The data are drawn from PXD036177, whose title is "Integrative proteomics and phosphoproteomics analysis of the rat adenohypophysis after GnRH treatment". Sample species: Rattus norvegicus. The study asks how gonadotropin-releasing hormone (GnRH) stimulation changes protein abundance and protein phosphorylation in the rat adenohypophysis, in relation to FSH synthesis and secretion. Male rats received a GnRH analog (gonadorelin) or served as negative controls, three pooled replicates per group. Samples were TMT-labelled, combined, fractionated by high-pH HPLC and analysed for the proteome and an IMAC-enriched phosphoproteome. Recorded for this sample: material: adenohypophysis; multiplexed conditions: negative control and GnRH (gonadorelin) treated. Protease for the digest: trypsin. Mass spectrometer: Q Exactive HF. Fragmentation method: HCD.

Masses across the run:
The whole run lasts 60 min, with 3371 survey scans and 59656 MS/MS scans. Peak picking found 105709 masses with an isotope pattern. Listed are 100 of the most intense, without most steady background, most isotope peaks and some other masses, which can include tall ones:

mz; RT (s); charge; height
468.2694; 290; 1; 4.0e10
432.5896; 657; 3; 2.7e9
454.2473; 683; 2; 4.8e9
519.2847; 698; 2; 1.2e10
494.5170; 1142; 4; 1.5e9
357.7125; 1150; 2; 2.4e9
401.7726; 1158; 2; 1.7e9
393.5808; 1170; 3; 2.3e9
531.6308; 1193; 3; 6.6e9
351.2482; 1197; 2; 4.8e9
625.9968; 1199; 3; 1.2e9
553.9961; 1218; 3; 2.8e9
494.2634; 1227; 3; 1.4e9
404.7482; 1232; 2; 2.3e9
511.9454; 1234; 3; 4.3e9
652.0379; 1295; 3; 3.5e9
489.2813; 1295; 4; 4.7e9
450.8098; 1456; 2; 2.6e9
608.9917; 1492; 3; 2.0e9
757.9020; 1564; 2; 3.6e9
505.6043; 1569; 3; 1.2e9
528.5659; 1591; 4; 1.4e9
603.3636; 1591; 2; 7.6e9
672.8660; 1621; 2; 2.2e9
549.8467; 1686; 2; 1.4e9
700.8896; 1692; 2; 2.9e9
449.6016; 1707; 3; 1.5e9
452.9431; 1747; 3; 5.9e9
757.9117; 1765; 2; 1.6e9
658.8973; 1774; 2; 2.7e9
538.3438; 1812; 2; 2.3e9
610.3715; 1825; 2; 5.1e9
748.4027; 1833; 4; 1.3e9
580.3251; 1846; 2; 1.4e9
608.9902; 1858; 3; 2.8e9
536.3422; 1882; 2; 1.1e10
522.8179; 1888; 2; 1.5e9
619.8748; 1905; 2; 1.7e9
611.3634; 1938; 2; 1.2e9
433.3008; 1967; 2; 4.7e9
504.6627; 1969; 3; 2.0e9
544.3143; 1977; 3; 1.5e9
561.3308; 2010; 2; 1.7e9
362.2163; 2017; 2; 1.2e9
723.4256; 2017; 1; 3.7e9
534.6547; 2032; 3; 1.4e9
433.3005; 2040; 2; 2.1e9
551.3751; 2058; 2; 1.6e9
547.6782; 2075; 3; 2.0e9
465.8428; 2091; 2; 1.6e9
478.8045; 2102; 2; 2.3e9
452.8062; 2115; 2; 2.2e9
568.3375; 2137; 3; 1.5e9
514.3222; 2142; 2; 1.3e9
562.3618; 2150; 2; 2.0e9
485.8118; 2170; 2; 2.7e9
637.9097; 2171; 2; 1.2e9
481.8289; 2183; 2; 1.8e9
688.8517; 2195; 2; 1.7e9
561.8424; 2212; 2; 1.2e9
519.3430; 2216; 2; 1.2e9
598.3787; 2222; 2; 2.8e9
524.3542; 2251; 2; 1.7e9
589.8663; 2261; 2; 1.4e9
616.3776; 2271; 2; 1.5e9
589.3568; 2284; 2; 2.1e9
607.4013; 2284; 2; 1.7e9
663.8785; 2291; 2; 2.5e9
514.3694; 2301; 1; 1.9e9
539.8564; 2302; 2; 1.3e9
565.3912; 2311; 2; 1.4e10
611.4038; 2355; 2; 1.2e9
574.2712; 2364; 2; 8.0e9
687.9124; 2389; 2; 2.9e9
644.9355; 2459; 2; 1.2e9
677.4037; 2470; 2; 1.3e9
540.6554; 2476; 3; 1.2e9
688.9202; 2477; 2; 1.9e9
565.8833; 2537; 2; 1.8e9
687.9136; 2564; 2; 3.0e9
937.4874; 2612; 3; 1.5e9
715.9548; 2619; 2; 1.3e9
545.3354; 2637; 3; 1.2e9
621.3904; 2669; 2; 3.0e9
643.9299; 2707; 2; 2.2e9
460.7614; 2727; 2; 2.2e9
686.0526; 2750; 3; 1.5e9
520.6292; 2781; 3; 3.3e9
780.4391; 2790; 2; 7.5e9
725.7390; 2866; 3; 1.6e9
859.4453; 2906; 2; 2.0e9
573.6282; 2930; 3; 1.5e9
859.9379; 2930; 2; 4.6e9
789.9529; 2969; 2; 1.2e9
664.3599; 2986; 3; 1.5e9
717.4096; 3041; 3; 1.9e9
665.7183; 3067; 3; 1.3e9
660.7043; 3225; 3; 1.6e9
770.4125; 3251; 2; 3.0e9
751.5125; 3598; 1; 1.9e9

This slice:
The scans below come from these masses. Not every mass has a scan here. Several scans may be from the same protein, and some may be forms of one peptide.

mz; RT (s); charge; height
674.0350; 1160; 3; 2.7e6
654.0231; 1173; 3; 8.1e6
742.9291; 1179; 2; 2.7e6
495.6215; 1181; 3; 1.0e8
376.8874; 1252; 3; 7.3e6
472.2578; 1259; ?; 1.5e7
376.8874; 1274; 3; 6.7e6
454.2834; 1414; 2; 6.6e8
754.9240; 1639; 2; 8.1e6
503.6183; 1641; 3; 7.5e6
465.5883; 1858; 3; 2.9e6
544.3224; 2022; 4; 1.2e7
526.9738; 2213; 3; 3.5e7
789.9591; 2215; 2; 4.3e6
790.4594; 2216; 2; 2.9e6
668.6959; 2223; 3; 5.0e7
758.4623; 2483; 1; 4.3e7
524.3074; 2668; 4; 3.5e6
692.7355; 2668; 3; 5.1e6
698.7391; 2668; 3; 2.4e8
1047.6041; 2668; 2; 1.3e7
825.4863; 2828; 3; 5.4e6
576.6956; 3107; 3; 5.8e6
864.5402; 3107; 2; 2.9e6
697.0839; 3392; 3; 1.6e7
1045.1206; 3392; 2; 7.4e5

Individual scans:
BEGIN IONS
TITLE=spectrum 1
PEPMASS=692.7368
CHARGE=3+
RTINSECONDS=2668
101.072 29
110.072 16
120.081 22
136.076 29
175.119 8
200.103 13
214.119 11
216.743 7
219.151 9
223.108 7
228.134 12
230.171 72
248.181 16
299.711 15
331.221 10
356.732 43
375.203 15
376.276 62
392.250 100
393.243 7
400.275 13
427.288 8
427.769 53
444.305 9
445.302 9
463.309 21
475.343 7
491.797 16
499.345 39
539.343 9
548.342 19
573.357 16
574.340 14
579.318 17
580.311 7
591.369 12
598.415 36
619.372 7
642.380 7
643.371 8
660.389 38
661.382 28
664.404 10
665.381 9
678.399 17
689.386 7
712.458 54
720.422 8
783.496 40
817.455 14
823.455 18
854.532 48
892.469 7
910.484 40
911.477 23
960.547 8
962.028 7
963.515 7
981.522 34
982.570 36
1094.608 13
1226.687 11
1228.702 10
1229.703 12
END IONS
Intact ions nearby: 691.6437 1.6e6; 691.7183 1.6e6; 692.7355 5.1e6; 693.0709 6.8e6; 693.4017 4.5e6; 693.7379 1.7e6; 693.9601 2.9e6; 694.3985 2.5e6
Hits: {"(+229.16)-AVVVNAAQLASYS(-18.01)QSK(+229.16)": 0.90}
Ion assignments: [(101.07, "imm. Q"), (136.08, "imm. Y"), (200.10, "internal-AQ"), (214.12, "internal-VN"), (230.17, "intact tag"), (376.28, "y1"), (400.28, "b2"), (445.30, "y2-H2O"), (463.31, "y2"), (499.35, "b3"), (573.36, "y3-H2O"), (574.34, "y3-NH3"), (591.37, "y3"), (598.42, "b4"), (642.38, "y4-H2O"), (660.39, "y4"), (712.46, "b5"), (783.50, "b6"), (823.46, "y5"), (854.53, "b7"), (892.47, "y6-H2O"), (910.48, "y6"), (963.52, "y7-H2O"), (981.52, "y7"), (1094.61, "y8")]

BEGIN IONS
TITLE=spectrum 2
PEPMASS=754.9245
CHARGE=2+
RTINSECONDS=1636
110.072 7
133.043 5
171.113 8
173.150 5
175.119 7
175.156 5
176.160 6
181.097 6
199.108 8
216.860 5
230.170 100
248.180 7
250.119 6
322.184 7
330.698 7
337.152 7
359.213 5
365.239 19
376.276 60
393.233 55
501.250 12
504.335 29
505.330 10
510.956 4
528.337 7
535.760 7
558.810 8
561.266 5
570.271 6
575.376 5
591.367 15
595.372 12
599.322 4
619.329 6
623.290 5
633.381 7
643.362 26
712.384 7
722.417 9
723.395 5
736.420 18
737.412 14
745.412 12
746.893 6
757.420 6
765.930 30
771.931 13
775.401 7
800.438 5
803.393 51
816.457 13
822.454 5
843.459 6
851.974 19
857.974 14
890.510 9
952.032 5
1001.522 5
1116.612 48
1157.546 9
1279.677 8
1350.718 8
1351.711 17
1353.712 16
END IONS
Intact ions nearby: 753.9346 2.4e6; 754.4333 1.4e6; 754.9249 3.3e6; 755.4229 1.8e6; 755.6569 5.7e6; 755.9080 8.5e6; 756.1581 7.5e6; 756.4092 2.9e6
Hits: {"(+229.16)-YPEGSLQEK(+229.16)": 0.95}
Ion assignments: [(230.17, "intact tag"), (365.24, "a1"), (376.28, "y1"), (393.23, "b1"), (558.81, "y8++"), (619.33, "b3"), (633.38, "y3"), (816.46, "y5-NH3"), (890.51, "y6"), (1116.61, "y8")]

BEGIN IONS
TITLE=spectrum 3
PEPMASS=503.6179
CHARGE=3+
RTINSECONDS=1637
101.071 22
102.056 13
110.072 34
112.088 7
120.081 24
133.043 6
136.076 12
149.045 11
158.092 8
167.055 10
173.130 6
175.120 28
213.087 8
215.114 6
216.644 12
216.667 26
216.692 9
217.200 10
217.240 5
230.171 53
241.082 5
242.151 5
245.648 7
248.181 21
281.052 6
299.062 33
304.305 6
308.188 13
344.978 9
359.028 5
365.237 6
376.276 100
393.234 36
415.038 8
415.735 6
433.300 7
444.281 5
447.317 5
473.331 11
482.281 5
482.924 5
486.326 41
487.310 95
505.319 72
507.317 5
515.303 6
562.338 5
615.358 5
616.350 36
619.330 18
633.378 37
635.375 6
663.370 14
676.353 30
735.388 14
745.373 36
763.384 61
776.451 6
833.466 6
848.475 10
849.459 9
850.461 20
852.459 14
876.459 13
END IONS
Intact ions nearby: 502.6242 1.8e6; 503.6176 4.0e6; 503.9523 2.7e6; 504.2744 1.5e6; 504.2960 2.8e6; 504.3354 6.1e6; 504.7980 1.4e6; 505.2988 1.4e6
The same neutral mass as scan 2, in a different charge state and at about the same time. Shared peaks include that scan's b1, b3, y1 and y3.
Hits: {"(+229.16)-YPEGSLQEK(+229.16)": 0.99}
Ion assignments: [(101.07, "imm. Q"), (102.06, "imm. E"), (136.08, "imm. Y"), (230.17, "intact tag"), (242.15, "internal-LQ"), (308.19, "y3-H2O++"), (365.24, "a1"), (376.28, "y1"), (393.23, "b1"), (487.31, "y2-H2O"), (505.32, "y2"), (616.35, "y3-NH3"), (619.33, "b3"), (633.38, "y3"), (676.35, "b4"), (735.39, "a5"), (745.37, "b5-H2O"), (763.38, "b5")]

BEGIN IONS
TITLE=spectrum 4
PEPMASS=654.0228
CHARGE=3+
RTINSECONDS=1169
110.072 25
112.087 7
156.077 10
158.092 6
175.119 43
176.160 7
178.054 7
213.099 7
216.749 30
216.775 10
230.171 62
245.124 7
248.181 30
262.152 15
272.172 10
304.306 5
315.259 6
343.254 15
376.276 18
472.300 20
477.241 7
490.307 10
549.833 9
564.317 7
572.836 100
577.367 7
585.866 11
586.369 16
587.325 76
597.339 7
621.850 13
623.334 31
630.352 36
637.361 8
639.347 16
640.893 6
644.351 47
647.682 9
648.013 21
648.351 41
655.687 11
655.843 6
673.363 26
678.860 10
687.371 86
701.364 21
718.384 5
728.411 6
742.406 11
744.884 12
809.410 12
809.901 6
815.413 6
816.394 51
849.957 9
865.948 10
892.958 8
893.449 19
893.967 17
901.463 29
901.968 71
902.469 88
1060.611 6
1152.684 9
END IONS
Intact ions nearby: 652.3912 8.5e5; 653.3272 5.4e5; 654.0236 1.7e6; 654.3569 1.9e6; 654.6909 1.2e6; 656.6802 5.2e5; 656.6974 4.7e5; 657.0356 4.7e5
Hits: {"(+229.16)-LEN(+0.98)NDNK(+229.16)PVTNSR": 0.98}
Ion assignments: [(112.09, "imm. R-NH3"), (158.09, "y1-NH3"), (175.12, "y1"), (230.17, "intact tag"), (245.12, "y2-NH3"), (262.15, "y2"), (315.26, "a1"), (343.25, "b1"), (472.30, "b2"), (477.24, "y4"), (564.32, "y8-NH3++"), (572.84, "y8++"), (587.33, "b3"), (630.35, "y9++"), (644.35, "b7++"), (648.01, "prec-H2O+++"), (648.35, "prec-NH3+++"), (673.36, "y6"), (678.86, "y10-NH3++"), (687.37, "y10++"), (701.36, "b4"), (742.41, "b9++"), (744.88, "y11++"), (809.41, "y12++"), (816.39, "b5"), (849.96, "b11++")]

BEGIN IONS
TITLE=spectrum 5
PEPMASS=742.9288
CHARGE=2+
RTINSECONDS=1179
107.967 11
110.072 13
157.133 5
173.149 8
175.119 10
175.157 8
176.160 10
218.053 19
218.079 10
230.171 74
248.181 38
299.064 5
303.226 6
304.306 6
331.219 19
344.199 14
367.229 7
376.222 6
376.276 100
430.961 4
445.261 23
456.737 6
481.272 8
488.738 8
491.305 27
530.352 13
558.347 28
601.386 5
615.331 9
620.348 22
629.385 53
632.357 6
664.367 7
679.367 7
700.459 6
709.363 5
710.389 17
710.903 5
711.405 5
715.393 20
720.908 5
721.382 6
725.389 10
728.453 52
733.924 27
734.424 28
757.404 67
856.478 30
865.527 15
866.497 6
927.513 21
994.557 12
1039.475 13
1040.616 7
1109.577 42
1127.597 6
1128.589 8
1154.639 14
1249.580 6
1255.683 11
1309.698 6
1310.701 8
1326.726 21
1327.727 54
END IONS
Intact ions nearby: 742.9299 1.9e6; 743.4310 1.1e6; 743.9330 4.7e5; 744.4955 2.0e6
Hits: {"(+229.16)-TNLAVHEDK(+229.16)": 0.99}
Ion assignments: [(110.07, "imm. H"), (230.17, "intact tag"), (303.23, "a1"), (331.22, "b1"), (376.28, "y1"), (445.26, "b2"), (491.31, "y2"), (530.35, "a3"), (558.35, "b3"), (601.39, "a4"), (620.35, "y3"), (629.39, "b4"), (700.46, "a5"), (728.45, "b5"), (733.92, "prec-H2O++"), (734.42, "prec-NH3++"), (757.40, "y4"), (856.48, "y5"), (927.51, "y6"), (994.56, "b7"), (1109.58, "b8"), (1154.64, "y8")]

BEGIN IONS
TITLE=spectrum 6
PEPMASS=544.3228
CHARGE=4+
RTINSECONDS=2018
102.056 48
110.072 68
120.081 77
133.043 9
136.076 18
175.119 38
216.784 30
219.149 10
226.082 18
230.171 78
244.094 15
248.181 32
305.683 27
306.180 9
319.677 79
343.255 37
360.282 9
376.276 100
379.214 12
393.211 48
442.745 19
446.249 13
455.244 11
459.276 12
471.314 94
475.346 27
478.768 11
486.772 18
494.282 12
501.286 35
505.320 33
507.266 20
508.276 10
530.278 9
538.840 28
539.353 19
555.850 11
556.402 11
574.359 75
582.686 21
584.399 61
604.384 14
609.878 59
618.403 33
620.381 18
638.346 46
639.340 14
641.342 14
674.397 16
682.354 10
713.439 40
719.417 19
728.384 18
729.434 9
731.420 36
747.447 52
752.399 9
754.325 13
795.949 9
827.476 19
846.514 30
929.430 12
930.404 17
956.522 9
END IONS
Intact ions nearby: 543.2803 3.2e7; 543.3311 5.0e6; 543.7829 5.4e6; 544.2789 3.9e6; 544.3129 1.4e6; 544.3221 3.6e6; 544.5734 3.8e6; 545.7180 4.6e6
Hits: {"(+229.16)-LQIENEAAK(+229.16)DEVK(+229.16)": 0.99}
Ion assignments: [(102.06, "imm. E"), (230.17, "intact tag"), (343.26, "b1"), (376.28, "y1"), (471.31, "b2"), (475.35, "y2"), (538.84, "y5++"), (556.40, "a3"), (574.36, "y6++"), (584.40, "b3"), (604.38, "y3"), (609.88, "y7++"), (674.40, "y8++"), (713.44, "b4"), (719.42, "y4"), (731.42, "y9++"), (795.95, "y10++"), (827.48, "b5"), (956.52, "b6")]
Probably co-isolated: (+229.16)-AEAHFVELEK(+229.16) (3+), giving b3 501.29, y2 505.32, y3 618.40, b4 638.35, y4 747.45, y5 846.51

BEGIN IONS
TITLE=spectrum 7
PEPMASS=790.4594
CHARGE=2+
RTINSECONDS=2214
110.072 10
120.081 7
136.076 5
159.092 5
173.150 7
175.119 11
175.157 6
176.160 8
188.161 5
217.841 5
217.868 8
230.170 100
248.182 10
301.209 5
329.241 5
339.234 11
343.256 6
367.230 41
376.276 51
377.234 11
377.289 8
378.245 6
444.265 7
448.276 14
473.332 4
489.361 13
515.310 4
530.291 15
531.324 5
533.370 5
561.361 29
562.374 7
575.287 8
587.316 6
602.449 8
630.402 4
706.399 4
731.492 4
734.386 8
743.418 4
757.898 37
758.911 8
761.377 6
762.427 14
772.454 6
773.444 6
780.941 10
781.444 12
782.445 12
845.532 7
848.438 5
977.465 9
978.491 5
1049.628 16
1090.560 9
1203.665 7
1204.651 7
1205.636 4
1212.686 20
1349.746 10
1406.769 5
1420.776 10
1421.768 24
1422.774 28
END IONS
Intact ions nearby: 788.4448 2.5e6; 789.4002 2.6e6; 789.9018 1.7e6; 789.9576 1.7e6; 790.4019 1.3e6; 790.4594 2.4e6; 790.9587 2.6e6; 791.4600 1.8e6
Hits: {"(+229.16)-HYGFNEILK(+229.16) isolated at M+1": 0.99}
Ion assignments: [(110.07, "imm. H"), (120.08, "imm. F"), (136.08, "imm. Y"), (230.17, "intact tag"), (339.23, "a1"), (367.23, "b1"), (376.28, "y1"), (489.36, "y2"), (530.29, "b2"), (587.32, "b3"), (602.45, "y3"), (731.49, "y4"), (734.39, "b4"), (780.94, "prec-H2O++"), (781.44, "prec-NH3++"), (845.53, "y5"), (848.44, "b5"), (977.47, "b6"), (1049.63, "y7"), (1090.56, "b7"), (1212.69, "y8")]

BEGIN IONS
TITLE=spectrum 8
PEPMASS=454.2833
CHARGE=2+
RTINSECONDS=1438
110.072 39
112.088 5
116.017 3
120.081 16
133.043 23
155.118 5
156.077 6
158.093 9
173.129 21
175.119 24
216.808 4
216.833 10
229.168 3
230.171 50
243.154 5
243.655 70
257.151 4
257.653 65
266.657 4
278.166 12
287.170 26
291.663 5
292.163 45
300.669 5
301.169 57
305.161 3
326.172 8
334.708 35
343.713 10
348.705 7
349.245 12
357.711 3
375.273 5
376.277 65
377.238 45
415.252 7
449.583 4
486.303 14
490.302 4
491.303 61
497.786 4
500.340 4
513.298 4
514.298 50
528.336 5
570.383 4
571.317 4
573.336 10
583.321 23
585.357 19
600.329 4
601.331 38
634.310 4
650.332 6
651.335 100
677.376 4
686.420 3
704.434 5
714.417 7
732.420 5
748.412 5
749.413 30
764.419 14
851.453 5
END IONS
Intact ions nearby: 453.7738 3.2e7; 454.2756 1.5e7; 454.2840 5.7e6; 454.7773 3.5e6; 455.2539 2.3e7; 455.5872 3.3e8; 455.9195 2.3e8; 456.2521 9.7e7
Hits: no peptide assigned

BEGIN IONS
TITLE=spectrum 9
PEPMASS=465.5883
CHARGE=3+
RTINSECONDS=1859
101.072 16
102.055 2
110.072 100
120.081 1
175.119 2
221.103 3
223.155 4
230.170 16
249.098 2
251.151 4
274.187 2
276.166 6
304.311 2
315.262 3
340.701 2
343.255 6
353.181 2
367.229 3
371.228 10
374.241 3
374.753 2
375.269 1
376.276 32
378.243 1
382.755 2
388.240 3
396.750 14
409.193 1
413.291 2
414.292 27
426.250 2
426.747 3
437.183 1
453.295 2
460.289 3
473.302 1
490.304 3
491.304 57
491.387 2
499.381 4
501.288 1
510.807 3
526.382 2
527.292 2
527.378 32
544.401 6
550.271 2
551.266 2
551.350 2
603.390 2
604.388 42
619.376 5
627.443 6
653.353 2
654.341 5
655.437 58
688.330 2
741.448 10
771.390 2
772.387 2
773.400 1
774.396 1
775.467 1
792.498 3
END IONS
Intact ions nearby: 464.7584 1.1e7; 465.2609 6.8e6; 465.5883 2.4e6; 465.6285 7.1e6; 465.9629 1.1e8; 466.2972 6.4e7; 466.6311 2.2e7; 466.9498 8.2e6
Hits: no peptide assigned

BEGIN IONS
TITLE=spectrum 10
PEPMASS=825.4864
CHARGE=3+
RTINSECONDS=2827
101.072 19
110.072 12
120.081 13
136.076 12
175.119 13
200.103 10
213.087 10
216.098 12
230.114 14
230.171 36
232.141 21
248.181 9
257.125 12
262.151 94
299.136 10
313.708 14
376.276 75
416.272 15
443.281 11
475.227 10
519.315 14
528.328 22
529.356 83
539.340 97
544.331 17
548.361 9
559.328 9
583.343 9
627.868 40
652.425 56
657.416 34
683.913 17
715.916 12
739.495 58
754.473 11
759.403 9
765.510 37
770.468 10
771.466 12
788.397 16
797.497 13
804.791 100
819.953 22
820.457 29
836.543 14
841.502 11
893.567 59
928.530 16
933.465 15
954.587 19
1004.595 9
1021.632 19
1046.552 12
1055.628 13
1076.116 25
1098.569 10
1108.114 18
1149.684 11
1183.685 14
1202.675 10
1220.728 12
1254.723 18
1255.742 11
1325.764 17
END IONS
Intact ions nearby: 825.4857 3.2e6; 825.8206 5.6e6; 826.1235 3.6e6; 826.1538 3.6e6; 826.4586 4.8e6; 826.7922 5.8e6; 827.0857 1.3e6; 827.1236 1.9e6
Hits: {"(+229.16)-SVLPISQTQAAQQGALLYK(+229.16)": 0.99}
Ion assignments: [(101.07, "imm. Q"), (136.08, "imm. Y"), (200.10, "internal-QA"), (216.10, "internal-SQ"), (230.11, "internal-QT"), (230.17, "intact tag"), (257.13, "internal-QQ"), (376.28, "y1"), (416.27, "b2"), (529.36, "b3"), (539.34, "y2"), (652.43, "y3"), (739.50, "b5"), (765.51, "y4"), (836.54, "y5"), (893.57, "y6"), (954.59, "b7"), (1004.60, "y7-NH3"), (1021.63, "y7"), (1055.63, "b8"), (1149.68, "y8"), (1183.69, "b9"), (1220.73, "y9"), (1254.72, "b10"), (1325.76, "b11")]

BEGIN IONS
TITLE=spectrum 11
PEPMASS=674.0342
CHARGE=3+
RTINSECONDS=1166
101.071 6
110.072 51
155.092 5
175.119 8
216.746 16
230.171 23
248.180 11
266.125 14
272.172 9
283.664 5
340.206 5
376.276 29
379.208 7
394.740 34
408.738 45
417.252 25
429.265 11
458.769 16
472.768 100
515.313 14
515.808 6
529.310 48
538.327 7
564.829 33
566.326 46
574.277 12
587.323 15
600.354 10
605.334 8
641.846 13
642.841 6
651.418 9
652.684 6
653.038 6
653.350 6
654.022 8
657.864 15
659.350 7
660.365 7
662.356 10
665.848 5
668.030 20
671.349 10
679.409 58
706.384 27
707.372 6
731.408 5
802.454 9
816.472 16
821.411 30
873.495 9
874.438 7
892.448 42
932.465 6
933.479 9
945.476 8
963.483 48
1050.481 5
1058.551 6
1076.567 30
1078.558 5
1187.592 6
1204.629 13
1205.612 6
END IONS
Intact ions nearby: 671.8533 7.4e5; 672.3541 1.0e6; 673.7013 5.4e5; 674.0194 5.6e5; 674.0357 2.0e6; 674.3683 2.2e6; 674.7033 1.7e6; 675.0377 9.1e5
Hits: unknown

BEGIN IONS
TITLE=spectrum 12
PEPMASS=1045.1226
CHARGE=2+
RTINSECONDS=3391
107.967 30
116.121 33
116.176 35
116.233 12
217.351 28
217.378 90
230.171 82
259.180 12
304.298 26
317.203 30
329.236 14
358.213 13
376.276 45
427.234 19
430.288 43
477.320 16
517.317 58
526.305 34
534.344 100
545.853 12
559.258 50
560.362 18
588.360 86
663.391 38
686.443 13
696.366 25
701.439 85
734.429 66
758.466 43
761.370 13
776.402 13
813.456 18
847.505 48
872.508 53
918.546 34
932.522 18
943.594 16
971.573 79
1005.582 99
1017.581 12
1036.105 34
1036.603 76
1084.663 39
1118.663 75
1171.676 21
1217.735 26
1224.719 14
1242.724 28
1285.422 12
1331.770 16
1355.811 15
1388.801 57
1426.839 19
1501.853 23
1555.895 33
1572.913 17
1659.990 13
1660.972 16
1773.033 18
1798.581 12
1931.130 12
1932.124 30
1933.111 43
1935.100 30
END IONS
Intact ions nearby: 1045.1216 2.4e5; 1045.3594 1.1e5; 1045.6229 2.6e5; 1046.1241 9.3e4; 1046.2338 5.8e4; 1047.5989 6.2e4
Hits: {"(+229.16)-SLSALGNVISALAEGTK(+229.16)": 0.99}
Ion assignments: [(230.17, "intact tag"), (317.20, "b1"), (376.28, "y1"), (430.29, "b2"), (477.32, "y2"), (517.32, "b3"), (534.34, "y3"), (560.36, "a4"), (588.36, "b4"), (663.39, "y4"), (701.44, "b5"), (734.43, "y5"), (758.47, "b6"), (847.51, "y6"), (872.51, "b7"), (918.55, "y7"), (971.57, "b8"), (1005.58, "y8"), (1036.11, "prec-H2O++"), (1036.60, "prec-NH3++"), (1084.66, "b9"), (1118.66, "y9"), (1171.68, "b10"), (1217.74, "y10"), (1224.72, "b11-H2O"), (1242.72, "b11"), (1331.77, "y11"), (1355.81, "b12"), (1388.80, "y12"), (1426.84, "b13"), (1501.85, "y13"), (1555.90, "b14"), (1572.91, "y14"), (1773.03, "y16")]

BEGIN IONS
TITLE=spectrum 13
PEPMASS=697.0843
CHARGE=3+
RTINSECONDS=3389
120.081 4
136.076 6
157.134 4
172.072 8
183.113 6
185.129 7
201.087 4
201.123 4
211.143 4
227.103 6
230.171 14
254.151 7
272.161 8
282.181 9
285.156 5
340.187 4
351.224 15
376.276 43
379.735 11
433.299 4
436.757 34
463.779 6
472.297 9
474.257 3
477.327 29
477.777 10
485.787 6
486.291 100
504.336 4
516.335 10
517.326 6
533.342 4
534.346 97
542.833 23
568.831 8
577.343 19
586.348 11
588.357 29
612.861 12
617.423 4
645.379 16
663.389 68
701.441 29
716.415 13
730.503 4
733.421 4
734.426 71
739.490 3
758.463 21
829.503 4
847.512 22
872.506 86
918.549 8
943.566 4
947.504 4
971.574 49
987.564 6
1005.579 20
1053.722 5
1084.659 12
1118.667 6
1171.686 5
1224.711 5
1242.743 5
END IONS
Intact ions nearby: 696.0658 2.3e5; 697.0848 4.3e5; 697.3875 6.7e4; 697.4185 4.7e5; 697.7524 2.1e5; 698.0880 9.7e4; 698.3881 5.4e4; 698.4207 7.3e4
Same neutral mass as scan 12, in a different charge state and at about the same time. Recurring here: scan 12's y2, y3, y4, y5, y6, y7, y8 and y9.
Hits: {"(+229.16)-SLSALGNVISALAEGTK(+229.16)": 0.99}
Ion assignments: [(157.13, "internal-AL-CO"), (172.07, "internal-GN"), (183.11, "internal-LS-H2O"), (185.13, "internal-AL"), (201.09, "internal-AE"), (201.12, "internal-LS"), (230.17, "intact tag"), (254.15, "internal-LSA-H2O"), (272.16, "internal-LSA"), (285.16, "internal-LGN"), (376.28, "y1"), (477.33, "y2"), (516.34, "y3-H2O"), (534.35, "y3"), (588.36, "b4"), (645.38, "y4-H2O"), (663.39, "y4"), (701.44, "b5"), (716.42, "y5-H2O"), (734.43, "y5"), (758.46, "b6"), (829.50, "y6-H2O"), (847.51, "y6"), (872.51, "b7"), (918.55, "y7"), (971.57, "b8"), (987.56, "y8-H2O"), (1005.58, "y8"), (1084.66, "b9"), (1118.67, "y9"), (1171.69, "b10"), (1224.71, "b11-H2O")]

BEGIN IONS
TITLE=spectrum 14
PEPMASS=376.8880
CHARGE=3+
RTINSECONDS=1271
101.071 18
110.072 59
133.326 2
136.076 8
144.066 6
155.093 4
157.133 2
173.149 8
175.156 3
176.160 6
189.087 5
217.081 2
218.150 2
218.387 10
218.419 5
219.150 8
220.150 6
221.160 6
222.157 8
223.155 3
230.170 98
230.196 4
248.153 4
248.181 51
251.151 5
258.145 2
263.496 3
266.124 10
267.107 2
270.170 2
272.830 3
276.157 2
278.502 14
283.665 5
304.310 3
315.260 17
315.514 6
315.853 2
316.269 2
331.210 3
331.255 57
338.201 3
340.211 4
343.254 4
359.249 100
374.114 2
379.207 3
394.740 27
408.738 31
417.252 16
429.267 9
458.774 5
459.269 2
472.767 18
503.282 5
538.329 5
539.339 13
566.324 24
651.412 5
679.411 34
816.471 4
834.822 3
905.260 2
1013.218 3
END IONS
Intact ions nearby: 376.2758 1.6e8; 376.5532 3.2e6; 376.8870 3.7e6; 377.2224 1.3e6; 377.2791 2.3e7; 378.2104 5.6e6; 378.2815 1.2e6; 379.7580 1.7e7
Hits: {"(+229.16)-AAGHIFQR": 0.80}
Ion assignments: [(101.07, "imm. Q"), (110.07, "imm. H"), (230.17, "intact tag"), (283.67, "b4++"), (340.21, "b5++"), (379.21, "y6++"), (429.27, "b3"), (538.33, "a4"), (566.32, "b4"), (651.41, "a5"), (679.41, "b5")]

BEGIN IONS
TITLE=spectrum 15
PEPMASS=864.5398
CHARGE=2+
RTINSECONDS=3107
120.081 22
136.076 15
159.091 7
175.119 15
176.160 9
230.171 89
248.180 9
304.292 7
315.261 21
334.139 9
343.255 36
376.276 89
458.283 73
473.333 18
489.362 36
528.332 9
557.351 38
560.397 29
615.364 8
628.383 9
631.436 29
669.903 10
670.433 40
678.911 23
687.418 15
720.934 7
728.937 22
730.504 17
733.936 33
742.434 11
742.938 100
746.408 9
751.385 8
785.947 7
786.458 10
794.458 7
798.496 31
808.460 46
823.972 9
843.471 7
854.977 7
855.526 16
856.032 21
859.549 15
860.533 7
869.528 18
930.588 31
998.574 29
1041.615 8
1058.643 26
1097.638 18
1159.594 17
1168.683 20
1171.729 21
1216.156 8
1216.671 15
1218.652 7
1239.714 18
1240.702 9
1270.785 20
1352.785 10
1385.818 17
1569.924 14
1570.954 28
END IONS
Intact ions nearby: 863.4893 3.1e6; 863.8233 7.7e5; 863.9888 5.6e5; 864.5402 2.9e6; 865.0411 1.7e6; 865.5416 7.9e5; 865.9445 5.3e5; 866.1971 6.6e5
Hits: {"(+229.16)-IDVLQAEVAALK(+229.16)": 0.99}
Ion assignments: [(230.17, "intact tag"), (315.26, "a1"), (343.26, "b1"), (376.28, "y1"), (458.28, "b2"), (489.36, "y2"), (557.35, "b3"), (560.40, "y3"), (631.44, "y4"), (670.43, "b4"), (730.50, "y5"), (798.50, "b5"), (855.53, "prec-H2O++"), (856.03, "prec-NH3++"), (859.55, "y6"), (869.53, "b6"), (930.59, "y7"), (998.57, "b7"), (1041.62, "y8-NH3"), (1058.64, "y8"), (1097.64, "b8"), (1168.68, "b9"), (1171.73, "y9"), (1239.71, "b10"), (1270.79, "y10"), (1352.79, "b11"), (1385.82, "y11")]

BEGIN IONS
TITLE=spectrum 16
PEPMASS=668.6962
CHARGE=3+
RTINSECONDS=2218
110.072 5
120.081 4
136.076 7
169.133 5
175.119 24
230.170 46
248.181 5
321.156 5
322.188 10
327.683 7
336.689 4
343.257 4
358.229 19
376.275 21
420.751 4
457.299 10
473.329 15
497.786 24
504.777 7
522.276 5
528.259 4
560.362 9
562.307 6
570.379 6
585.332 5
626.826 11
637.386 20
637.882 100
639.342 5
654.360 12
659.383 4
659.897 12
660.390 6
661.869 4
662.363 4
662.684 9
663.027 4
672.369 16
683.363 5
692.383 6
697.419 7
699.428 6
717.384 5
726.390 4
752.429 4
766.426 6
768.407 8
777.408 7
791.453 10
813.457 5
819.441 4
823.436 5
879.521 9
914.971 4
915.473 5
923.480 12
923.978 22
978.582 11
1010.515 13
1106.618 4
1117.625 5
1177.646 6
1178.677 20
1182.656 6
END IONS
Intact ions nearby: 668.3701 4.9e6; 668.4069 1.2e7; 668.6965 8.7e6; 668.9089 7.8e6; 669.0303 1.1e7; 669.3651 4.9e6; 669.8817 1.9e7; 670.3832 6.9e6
Hits: {"(+229.16)-EK(+229.16)YDEEITSLYR": 0.99}
Ion assignments: [(136.08, "imm. Y"), (175.12, "y1"), (230.17, "intact tag"), (321.16, "y2-NH3"), (497.79, "b4++"), (562.31, "b5++"), (626.83, "b6++"), (639.34, "y5"), (662.68, "prec-H2O+++"), (663.03, "prec-NH3+++"), (683.36, "b7++"), (752.43, "y6"), (768.41, "b9-H2O++"), (777.41, "b9++"), (823.44, "y11++"), (879.52, "b3"), (915.47, "b11++"), (1010.52, "y8")]
Probably co-isolated: (+229.16)-QVLENFK(+229.16) (2+), giving y1 376.28, b2 457.30, b3 570.38, y3 637.39, b4 699.43, y4 766.43, y6 978.58

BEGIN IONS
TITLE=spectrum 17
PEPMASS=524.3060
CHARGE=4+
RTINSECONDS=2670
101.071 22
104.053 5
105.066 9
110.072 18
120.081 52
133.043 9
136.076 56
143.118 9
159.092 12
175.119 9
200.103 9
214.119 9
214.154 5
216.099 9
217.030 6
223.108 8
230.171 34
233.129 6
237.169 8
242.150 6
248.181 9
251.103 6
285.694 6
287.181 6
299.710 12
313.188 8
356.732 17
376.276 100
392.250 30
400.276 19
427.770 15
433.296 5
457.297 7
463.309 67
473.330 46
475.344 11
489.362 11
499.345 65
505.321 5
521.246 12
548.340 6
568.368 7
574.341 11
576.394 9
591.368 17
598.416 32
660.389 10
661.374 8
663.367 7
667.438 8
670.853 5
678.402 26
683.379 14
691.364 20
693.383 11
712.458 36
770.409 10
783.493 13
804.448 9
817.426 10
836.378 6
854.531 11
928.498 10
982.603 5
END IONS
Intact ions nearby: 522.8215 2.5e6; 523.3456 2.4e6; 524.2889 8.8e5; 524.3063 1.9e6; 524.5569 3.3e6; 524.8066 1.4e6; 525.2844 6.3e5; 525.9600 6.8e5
Against scan 1, this peptide measures about 18.01 Da heavier. The peaks in common include scan 1's b3, b4, b5, b6, b7, y1, y2 and y3. Shifted by that mass: that scan's y4 to 678.40, y6 to 928.50.
Hits: {"(+229.16)-AVVVNAAQLASYSQSK(+229.16)": 0.99}
Ion assignments: [(101.07, "imm. Q"), (136.08, "imm. Y"), (200.10, "internal-AQ"), (214.12, "internal-VN"), (214.15, "internal-QL-CO"), (216.10, "internal-SQ"), (223.11, "internal-SY-CO"), (230.17, "intact tag"), (242.15, "internal-QL"), (251.10, "internal-SY"), (287.18, "y3-H2O++"), (313.19, "internal-VVN"), (376.28, "y1"), (400.28, "b2"), (463.31, "y2"), (499.35, "b3"), (574.34, "y3-NH3"), (591.37, "y3"), (598.42, "b4"), (660.39, "y4-H2O"), (661.37, "y4-NH3"), (678.40, "y4"), (712.46, "b5"), (783.49, "b6"), (854.53, "b7"), (928.50, "y6")]

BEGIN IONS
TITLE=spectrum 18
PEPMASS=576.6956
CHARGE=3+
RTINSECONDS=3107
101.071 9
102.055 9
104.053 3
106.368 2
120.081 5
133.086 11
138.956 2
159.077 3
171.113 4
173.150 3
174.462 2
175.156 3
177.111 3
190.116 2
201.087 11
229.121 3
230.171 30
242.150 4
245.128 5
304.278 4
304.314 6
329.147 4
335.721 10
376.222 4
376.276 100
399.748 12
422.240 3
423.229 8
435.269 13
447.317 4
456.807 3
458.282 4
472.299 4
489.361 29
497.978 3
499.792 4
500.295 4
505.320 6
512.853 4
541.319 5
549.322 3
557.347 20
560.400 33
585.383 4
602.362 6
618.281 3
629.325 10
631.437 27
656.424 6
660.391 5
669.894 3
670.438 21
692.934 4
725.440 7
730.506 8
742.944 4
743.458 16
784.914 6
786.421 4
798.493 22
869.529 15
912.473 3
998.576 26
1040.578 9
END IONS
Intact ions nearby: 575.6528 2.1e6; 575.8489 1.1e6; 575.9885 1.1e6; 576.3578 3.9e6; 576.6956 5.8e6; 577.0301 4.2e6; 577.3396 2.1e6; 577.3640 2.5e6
Same neutral mass as scan 15, in a different charge state and at about the same time. Recurring here: that scan's b5, b6, b7, y1, y2, y3, y4 and y5.
Hits: {"(+229.16)-IDVLQAEVAALK(+229.16)": 0.99}
Ion assignments: [(101.07, "imm. Q"), (102.06, "imm. E"), (171.11, "internal-VA"), (201.09, "internal-AE"), (230.17, "intact tag"), (242.15, "internal-LQ"), (329.15, "internal-QAE"), (376.28, "y1"), (458.28, "b2"), (489.36, "y2"), (557.35, "b3"), (560.40, "y3"), (631.44, "y4"), (670.44, "b4"), (730.51, "y5"), (798.49, "b5"), (869.53, "b6"), (998.58, "b7")]

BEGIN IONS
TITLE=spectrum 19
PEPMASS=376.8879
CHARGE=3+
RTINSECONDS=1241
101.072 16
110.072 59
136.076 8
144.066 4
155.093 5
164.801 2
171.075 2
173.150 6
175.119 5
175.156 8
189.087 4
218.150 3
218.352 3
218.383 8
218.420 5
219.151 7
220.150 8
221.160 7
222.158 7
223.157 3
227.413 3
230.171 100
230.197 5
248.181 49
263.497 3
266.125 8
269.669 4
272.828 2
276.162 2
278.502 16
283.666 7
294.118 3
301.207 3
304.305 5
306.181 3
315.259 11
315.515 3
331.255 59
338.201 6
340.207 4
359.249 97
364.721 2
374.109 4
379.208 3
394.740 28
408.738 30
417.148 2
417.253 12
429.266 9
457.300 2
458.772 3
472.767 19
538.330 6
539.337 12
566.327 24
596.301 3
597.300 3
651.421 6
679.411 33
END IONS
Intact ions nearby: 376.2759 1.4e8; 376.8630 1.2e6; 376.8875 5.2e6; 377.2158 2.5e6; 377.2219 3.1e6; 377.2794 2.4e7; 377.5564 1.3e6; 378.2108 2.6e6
Hits: {"(+229.16)-AAGHIFQR": 0.95}
Ion assignments: [(101.07, "imm. Q"), (110.07, "imm. H"), (175.12, "y1"), (230.17, "intact tag"), (283.67, "b4++"), (301.21, "b1"), (340.21, "b5++"), (379.21, "y6++"), (429.27, "b3"), (538.33, "a4"), (566.33, "b4"), (679.41, "b5")]

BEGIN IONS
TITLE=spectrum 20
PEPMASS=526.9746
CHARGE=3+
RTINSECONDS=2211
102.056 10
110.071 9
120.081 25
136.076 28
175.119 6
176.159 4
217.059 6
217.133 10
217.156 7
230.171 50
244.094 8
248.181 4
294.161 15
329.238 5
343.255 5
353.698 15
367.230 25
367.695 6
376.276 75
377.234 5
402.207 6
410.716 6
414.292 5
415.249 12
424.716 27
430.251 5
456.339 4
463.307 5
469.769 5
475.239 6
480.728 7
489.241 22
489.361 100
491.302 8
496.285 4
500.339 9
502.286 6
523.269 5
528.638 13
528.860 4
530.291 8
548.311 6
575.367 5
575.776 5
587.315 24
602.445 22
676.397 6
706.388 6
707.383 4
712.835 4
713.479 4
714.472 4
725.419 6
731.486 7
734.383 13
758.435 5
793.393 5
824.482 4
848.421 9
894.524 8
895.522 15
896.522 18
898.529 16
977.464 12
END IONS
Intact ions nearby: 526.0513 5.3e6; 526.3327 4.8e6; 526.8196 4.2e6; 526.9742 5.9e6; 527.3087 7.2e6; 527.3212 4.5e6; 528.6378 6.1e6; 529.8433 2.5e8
Hits: {"(+229.16)-HYGFNEILK(+229.16)": 0.99}
Ion assignments: [(102.06, "imm. E"), (110.07, "imm. H"), (120.08, "imm. F"), (136.08, "imm. Y"), (230.17, "intact tag"), (244.09, "internal-NE"), (294.16, "b3++"), (367.23, "b1"), (367.70, "b4++"), (376.28, "y1"), (424.72, "b5++"), (480.73, "b6-NH3++"), (489.24, "b6++"), (489.36, "y2"), (530.29, "b2"), (587.32, "b3"), (602.45, "y3"), (706.39, "a4"), (713.48, "y4-H2O"), (731.49, "y4"), (734.38, "b4"), (848.42, "b5"), (977.46, "b6")]

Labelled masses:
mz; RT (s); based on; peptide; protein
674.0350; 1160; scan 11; unlabelled; -
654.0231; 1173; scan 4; (+229.16)-LEN(+0.98)NDNK(+229.16)PVTNSR; Ythdf1
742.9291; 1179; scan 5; (+229.16)-TNLAVHEDK(+229.16); Kif5c
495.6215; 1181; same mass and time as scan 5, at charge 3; (+229.16)-TNLAVHEDK(+229.16); Kif5c
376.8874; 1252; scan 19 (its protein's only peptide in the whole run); (+229.16)-AAGHIFQR; Zic family member 4 (Predicted), isoform CRA_a (A6I235) (rests on one peptide)
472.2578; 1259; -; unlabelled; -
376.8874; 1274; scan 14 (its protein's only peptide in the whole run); (+229.16)-AAGHIFQR (uncertain); Zic family member 4 (Predicted), isoform CRA_a (A6I235), if the peptide is right (rests on one peptide)
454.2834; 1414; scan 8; unlabelled; -
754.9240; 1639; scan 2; (+229.16)-YPEGSLQEK(+229.16); Epb42
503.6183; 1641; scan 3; (+229.16)-YPEGSLQEK(+229.16); Epb42
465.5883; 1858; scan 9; unlabelled; -
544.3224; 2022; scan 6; (+229.16)-LQIENEAAK(+229.16)DEVK(+229.16); Kif5c
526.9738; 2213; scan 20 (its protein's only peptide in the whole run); (+229.16)-HYGFNEILK(+229.16); Tbc1d15 (rests on one peptide)
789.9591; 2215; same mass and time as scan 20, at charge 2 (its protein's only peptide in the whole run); (+229.16)-HYGFNEILK(+229.16); Tbc1d15 (rests on one peptide)
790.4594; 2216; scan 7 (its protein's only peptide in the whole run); (+229.16)-HYGFNEILK(+229.16) isolated at M+1; Tbc1d15 (rests on one peptide)
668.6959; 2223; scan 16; (+229.16)-EK(+229.16)YDEEITSLYR; Kif5c
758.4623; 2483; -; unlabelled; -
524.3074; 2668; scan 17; (+229.16)-AVVVNAAQLASYSQSK(+229.16); Slc25a11
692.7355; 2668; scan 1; (+229.16)-AVVVNAAQLASYS(-18.01)QSK(+229.16); Slc25a11
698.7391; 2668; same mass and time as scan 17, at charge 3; (+229.16)-AVVVNAAQLASYSQSK(+229.16); Slc25a11
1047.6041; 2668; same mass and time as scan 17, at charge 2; (+229.16)-AVVVNAAQLASYSQSK(+229.16); Slc25a11
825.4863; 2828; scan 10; (+229.16)-SVLPISQTQAAQQGALLYK(+229.16); Epb42
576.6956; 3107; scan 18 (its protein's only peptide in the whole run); (+229.16)-IDVLQAEVAALK(+229.16); Rab3ip (rests on one peptide)
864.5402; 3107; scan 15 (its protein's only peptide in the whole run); (+229.16)-IDVLQAEVAALK(+229.16); Rab3ip (rests on one peptide)
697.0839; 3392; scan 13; (+229.16)-SLSALGNVISALAEGTK(+229.16); Kif5c (or a close relative)
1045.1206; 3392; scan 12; (+229.16)-SLSALGNVISALAEGTK(+229.16); Kif5c (or a close relative)

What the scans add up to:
- Scans 2, 3 and 10: 2 peptides of Protein 4.2 (Epb42, A6HPL9). These scans cover residues 226-244 and 437-445 of its 689 residues.
- Scans 5, 6, 12, 13 and 16: 4 peptides of Kinesin heavy chain isoform 5C (Kif5c, P56536). These scans cover residues 152-160, 258-274, 414-425 and 472-484 of its 955 residues. 1 of the peptides could also come from a close relative.